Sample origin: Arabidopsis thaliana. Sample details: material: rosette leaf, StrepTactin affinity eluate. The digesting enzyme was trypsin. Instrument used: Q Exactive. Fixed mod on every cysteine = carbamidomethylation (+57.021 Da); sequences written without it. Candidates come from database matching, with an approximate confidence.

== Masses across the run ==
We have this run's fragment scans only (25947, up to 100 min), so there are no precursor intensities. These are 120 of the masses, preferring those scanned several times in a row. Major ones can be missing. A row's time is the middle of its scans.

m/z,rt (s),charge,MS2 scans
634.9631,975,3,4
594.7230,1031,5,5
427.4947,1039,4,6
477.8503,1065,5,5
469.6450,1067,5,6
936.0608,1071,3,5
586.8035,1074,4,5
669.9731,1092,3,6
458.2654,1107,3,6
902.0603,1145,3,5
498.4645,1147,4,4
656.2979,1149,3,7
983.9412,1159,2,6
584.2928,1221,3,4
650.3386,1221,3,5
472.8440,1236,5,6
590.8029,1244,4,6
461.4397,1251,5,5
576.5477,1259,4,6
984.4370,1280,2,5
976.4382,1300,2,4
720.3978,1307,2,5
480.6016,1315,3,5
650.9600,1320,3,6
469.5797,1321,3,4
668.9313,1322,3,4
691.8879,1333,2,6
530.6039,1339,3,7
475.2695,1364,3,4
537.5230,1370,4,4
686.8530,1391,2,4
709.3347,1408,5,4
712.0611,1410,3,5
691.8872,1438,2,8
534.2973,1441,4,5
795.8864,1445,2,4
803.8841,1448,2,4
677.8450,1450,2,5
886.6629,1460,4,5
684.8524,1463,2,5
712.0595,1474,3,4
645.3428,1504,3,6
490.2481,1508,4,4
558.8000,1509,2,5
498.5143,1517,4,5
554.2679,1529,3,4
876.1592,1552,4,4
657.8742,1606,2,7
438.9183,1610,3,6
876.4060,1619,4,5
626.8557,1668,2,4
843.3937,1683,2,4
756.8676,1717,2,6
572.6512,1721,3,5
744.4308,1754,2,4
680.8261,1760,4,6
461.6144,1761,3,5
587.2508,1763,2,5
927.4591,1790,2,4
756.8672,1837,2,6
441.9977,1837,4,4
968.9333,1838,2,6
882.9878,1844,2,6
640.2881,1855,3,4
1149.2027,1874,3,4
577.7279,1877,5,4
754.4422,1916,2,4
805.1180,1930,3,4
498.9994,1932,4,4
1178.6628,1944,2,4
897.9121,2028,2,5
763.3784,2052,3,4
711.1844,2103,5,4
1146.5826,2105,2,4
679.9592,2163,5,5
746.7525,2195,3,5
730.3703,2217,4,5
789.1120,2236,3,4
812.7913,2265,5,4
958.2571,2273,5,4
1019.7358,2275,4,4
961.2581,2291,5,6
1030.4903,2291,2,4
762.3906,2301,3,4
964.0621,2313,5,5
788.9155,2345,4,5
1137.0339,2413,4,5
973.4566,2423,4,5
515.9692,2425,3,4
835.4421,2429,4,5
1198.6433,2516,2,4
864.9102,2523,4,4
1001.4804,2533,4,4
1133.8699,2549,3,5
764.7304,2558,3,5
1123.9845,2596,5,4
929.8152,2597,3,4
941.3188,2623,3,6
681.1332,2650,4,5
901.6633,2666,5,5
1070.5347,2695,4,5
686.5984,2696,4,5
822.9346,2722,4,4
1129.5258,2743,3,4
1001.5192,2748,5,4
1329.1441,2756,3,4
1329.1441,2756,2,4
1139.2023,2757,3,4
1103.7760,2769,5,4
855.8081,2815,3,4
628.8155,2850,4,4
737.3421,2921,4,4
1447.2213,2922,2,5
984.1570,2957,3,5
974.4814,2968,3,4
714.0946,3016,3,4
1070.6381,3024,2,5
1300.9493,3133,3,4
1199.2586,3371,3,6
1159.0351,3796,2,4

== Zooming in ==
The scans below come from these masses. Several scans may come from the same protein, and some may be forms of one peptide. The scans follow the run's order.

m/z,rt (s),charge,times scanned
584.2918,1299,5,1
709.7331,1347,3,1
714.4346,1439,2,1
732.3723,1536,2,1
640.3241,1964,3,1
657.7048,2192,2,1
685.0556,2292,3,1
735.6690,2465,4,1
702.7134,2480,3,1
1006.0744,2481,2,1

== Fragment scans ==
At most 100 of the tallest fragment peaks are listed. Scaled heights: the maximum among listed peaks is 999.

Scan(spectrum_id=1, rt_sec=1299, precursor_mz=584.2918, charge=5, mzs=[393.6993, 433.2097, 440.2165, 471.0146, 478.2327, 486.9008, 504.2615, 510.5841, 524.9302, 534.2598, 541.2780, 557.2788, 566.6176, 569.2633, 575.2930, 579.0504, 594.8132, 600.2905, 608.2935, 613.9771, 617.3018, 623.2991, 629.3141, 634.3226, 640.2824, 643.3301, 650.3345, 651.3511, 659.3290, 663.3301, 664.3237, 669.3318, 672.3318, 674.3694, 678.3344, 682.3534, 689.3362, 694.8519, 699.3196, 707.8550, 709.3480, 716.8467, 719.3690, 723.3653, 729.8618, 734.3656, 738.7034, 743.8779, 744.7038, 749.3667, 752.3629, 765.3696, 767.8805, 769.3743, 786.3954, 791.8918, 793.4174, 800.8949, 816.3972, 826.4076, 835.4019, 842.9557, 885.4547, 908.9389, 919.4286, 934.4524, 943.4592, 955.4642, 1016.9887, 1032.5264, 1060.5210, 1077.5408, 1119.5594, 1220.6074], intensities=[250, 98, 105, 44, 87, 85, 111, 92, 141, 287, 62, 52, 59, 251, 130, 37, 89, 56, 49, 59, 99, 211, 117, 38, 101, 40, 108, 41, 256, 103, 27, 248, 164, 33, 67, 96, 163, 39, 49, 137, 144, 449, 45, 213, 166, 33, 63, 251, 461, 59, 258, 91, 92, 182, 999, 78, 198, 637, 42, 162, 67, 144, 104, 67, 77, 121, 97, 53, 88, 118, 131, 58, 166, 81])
Assignments:
504.2615	y4
575.2930	y5 +A
689.3362	y6 +N
786.3954	y7 +P
393.6993	y7++
885.4547	y8 +V
1032.5264	y9 +F
1119.5594	y10 +S
1220.6074	y11 +T
694.8519	y13++ +AP
569.2633	b5
682.3534	b6 +I
769.3743	b7 +S
826.4076	b8 +G
1060.5210	b10 +PH
594.8132	b11++ +K
659.3290	b12++ +E
716.8467	b13++ +D
478.2327	b13+++
765.3696	b14++ +P
510.5841	b14+++
800.8949	b15++ +A
534.2598	b15+++
566.6176	b16+++ +P
600.2905	b17+++ +T
943.4592	b18++ +S
629.3141	b18+++
1016.9887	b19++ +F
678.3344	b19+++
734.3656	y14-H2O++
752.3629	b7-NH3
650.3345	b12-H2O++
791.8918	b15-H2O++
934.4524	b18-H2O++
433.2097	internal-PTSF
640.2824	internal-PNAGYH
Sequence: RGPEEISGPHKEDPAPTSFVPNAGYHK, 99%
From: 2-hydroxyacyl-CoA lyase (HACL, Q9LF46)

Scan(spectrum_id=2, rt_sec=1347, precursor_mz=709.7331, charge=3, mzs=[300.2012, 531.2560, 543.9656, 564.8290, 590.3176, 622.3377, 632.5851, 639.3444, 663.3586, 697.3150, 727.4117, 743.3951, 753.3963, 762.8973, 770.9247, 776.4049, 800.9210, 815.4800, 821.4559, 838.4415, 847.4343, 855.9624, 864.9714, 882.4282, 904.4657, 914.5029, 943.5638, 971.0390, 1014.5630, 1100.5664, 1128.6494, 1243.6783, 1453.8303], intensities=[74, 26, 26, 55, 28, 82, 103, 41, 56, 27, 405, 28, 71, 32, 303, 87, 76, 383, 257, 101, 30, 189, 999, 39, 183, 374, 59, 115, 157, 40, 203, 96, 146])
Assignments:
815.4800	y8
943.5638	y9 +K
1128.6494	y11 +GQ
564.8290	y11++
1243.6783	y12 +D
622.3377	y12++
1453.8303	y14 +PI
727.4117	y14++
770.9247	y15++ +S
821.4559	y16++ +T
864.9714	y17++ +S
914.5029	y18++ +V
971.0390	y19++ +L
1014.5630	y20++ +S
855.9624	y17-H2O++
847.4343	b18-H2O++
904.4657	b19-NH3++
639.3444	internal-PIDGQK
Sequence: VSLVSTSPIDGQKPGTSGLRK, 99%
From: Probable phosphoglucomutase, cytoplasmic 2 (At1g70730, Q9SGC1)

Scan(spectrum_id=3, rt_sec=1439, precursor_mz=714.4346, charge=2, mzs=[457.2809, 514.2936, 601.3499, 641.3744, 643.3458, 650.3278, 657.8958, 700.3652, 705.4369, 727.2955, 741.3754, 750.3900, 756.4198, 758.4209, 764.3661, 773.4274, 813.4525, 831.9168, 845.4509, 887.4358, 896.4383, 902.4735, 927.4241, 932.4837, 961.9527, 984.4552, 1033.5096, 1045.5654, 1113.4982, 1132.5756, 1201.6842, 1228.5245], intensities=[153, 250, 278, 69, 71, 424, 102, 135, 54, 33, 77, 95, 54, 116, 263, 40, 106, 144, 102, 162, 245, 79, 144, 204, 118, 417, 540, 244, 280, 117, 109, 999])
Assignments: no assignments
Sequence: no reliable match

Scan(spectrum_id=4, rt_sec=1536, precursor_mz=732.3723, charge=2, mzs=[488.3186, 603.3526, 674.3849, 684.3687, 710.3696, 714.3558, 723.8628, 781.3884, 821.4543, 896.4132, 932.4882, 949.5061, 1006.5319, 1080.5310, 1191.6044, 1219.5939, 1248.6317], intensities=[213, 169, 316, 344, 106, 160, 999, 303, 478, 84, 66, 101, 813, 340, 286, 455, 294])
Assignments:
488.3186	y4
603.3526	y5 +D
674.3849	y6 +A
821.4543	y7 +F
949.5061	y8 +Q
1006.5319	y9 +G
1191.6044	y11 +GQ
1248.6317	y12 +G
932.4882	y8-NH3
723.8628	precursor-NH3++
Sequence: QSGGQGQFADITVR, 90%
From: Elongation factor G, chloroplastic (CPEFG, Q9SI75)

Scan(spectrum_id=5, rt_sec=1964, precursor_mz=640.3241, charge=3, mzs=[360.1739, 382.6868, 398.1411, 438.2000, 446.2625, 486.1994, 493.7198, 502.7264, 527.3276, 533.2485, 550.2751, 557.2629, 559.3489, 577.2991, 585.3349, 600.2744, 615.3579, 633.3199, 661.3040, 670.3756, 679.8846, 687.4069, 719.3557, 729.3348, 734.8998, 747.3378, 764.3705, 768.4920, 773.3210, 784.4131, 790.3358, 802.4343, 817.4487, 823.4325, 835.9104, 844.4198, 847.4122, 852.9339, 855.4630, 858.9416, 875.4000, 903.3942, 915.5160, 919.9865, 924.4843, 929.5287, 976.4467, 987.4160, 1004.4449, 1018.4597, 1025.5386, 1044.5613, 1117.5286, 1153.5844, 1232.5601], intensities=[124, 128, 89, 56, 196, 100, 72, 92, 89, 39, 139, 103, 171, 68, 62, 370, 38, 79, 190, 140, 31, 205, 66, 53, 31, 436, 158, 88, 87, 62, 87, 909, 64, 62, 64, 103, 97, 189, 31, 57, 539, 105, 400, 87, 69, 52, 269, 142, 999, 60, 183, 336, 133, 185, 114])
Assignments:
446.2625	y4
559.3489	y5 +I
687.4069	y6 +Q
802.4343	y7 +D
915.5160	y8 +L
1044.5613	y9 +E
852.9339	y15++
600.2744	b6
747.3378	b7 +F
875.4000	b8 +Q
438.2000	b8++
1004.4449	b9 +E
502.7264	b9++
1117.5286	b10 +L
1232.5601	b11 +D
670.3756	y6-NH3
784.4131	y7-H2O
844.4198	y15-NH3++
729.3348	b7-H2O
987.4160	b9-NH3
493.7198	b9-H2O++
847.4122	a8
976.4467	a9
Sequence: DVGRGDFQELDQIEAVK, 99%
From: 2-hydroxyacyl-CoA lyase (HACL, Q9LF46)

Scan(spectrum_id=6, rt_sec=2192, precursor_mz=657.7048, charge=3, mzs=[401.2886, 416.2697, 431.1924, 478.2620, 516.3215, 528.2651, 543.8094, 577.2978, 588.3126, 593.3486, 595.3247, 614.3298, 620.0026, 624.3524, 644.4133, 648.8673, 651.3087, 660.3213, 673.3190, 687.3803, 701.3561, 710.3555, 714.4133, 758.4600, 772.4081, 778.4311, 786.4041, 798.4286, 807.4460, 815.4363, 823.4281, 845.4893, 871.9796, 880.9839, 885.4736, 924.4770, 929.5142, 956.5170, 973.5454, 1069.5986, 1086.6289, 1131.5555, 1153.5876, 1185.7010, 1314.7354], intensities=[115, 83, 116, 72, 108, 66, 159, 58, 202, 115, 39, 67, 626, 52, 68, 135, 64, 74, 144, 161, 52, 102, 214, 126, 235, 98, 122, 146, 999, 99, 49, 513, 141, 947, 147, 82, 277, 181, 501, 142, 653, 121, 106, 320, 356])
Assignments:
401.2886	y3 +LIR
516.3215	y4 +D
644.4133	y5 +K
758.4600	y6 +N
845.4893	y7 +S
973.5454	y8 +Q
1086.6289	y9 +L
543.8094	y9++
1185.7010	y10 +V
593.3486	y10++
1314.7354	y11 +E
714.4133	y12++ +I
807.4460	y14++ +GE
880.9839	y15++ +F
929.5142	y16++ +P
786.4041	b7
885.4736	b8 +V
956.5170	y8-NH3
478.2620	y8-H2O++
1069.5986	y9-NH3
648.8673	y11-H2O++
798.4286	y14-H2O++
871.9796	y15-H2O++
431.1924	internal-PFGE
673.3190	internal-PFGEIE
Sequence: LPFGEIEVLQSNKDLIR, 99%
From: Leucine--tRNA ligase, cytoplasmic (At1g09620, F4I116)

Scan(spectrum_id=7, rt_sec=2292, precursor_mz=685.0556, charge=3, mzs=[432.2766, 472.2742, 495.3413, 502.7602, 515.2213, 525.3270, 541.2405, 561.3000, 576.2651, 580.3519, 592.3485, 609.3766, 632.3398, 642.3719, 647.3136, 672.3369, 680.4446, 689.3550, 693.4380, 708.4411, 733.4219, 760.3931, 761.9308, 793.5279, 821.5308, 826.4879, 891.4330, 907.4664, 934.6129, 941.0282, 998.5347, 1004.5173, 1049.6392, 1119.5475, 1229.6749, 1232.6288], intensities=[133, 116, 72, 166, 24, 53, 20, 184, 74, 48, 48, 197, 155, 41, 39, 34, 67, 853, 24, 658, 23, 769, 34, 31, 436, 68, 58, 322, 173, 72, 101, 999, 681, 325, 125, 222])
Assignments:
561.3000	y5
632.3398	y6 +A
689.3550	y7 +G
760.3931	y8 +A
907.4664	y9 +F
1004.5173	y10 +P
502.7602	y10++
1119.5475	y11 +D
1232.6288	y12 +I
609.3766	b6
708.4411	b7 +V
821.5308	b8 +I
934.6129	b9 +I
1049.6392	b10 +D
525.3270	b10++
672.3369	y7-NH3
592.3485	b6-NH3
680.4446	a7
793.5279	a8
Sequence: KPAVVNVIIDPFAGAESGRL, 99%
From: 2-hydroxyacyl-CoA lyase (HACL, Q9LF46)

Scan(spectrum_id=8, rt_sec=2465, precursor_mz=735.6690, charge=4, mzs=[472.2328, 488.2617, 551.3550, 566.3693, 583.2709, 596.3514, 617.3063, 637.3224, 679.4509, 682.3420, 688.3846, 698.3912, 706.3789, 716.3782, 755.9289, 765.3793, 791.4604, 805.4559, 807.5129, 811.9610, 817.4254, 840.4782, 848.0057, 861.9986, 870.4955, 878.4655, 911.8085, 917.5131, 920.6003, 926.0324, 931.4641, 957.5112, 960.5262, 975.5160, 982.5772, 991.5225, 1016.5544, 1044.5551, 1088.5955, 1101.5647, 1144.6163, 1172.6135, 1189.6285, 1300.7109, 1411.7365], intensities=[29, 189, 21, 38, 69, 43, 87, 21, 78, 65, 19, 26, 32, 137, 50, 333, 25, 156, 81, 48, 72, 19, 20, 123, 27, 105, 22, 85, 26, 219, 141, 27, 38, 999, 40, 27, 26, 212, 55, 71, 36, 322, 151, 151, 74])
Assignments:
637.3224	y5
765.3793	y7 +GA
878.4655	y8 +I
975.5160	y9 +P
488.2617	y9++
1088.5955	y10 +I
617.3063	b5
716.3782	b6 +V
817.4254	b7 +T
931.4641	b8 +N
1044.5551	b9 +L
1101.5647	b10 +G
1172.6135	b11 +A
1300.7109	b12 +K
755.9289	b14++ +PL
805.4559	b15++ +V
861.9986	b16++ +L
926.0324	b17++ +Q
982.5772	b18++ +I
957.5112	y9-H2O
917.5131	b17-NH3++
688.3846	a6
1016.5544	a9
1144.6163	a11
551.3550	internal-PLVLQ
583.2709	internal-PIGAED
Sequence: TRDMIVTNLGAKPLVLQIPIGAEDVFK selected as M+1, 99%
From: Elongation factor G, chloroplastic (CPEFG, Q9SI75)

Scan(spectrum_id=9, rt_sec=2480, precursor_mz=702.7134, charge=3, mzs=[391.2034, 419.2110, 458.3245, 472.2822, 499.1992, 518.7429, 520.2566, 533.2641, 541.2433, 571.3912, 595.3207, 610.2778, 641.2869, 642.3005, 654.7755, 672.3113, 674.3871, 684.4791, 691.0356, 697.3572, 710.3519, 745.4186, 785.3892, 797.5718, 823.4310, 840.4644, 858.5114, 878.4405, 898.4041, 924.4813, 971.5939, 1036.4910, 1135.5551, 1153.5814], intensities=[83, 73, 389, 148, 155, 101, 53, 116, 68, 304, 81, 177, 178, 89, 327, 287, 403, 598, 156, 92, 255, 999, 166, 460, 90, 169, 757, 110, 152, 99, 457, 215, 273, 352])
Assignments:
674.3871	y6
745.4186	y7 +A
858.5114	y8 +I
971.5939	y9 +L
1036.4910	b8
518.7429	b8++
1135.5551	b9 +V
Sequence: EFKECLTQVLIATDVIAR, 90%
From: DEAD-box ATP-dependent RNA helicase 38 (RH38, Q93ZG7)

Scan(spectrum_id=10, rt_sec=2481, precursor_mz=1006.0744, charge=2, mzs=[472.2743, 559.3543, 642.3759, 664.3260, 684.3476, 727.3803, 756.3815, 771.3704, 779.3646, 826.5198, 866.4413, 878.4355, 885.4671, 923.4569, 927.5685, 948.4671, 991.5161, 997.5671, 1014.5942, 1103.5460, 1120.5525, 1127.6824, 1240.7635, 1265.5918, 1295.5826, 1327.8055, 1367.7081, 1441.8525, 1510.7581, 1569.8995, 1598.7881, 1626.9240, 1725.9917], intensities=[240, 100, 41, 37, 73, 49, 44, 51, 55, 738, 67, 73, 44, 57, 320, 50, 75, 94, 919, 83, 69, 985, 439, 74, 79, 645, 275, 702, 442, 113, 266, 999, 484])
Assignments:
559.3543	y5
826.5198	y8 +PAV
927.5685	y9 +T
1014.5942	y10 +S
1127.6824	y11 +L
1240.7635	y12 +L
1327.8055	y13 +S
1441.8525	y14 +N
1569.8995	y15 +Q
1626.9240	y16 +G
1725.9917	y17 +V
684.3476	b6
771.3704	b7 +S
866.4413	b8-H2O
997.5671	precursor-NH3++
Sequence: VWVGQNSLLSTPAVSAIIR, 99%
From: Probable phosphoglucomutase, cytoplasmic 2 (At1g70730, Q9SGC1)

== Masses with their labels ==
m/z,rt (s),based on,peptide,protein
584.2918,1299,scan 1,RGPEEISGPHKEDPAPTSFVPNAGYHK,HACL
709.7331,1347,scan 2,VSLVSTSPIDGQKPGTSGLRK,At1g70730
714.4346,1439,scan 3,unknown,-
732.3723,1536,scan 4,QSGGQGQFADITVR,CPEFG
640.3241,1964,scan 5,DVGRGDFQELDQIEAVK,HACL
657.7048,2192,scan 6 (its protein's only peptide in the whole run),LPFGEIEVLQSNKDLIR,At1g09620 (rests on one peptide)
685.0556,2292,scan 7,KPAVVNVIIDPFAGAESGRL,HACL
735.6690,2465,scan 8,TRDMIVTNLGAKPLVLQIPIGAEDVFK selected as M+1,CPEFG
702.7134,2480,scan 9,EFKECLTQVLIATDVIAR,RH38
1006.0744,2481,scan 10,VWVGQNSLLSTPAVSAIIR,At1g70730

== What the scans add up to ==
- Scans 1, 5 and 7: 3 peptides of 2-hydroxyacyl-CoA lyase (HACL, Q9LF46). These scans cover residues 114-130, 493-519 and 549-568 of its 572 residues.
- Scans 2 and 10: 2 peptides of Probable phosphoglucomutase, cytoplasmic 2 (At1g70730, Q9SGC1). These scans cover residues 6-26 and 87-105 of its 585 residues.
- Scans 4 and 8: 2 peptides of Elongation factor G, chloroplastic (CPEFG, Q9SI75). These scans cover residues 233-259 and 586-599 of its 783 residues.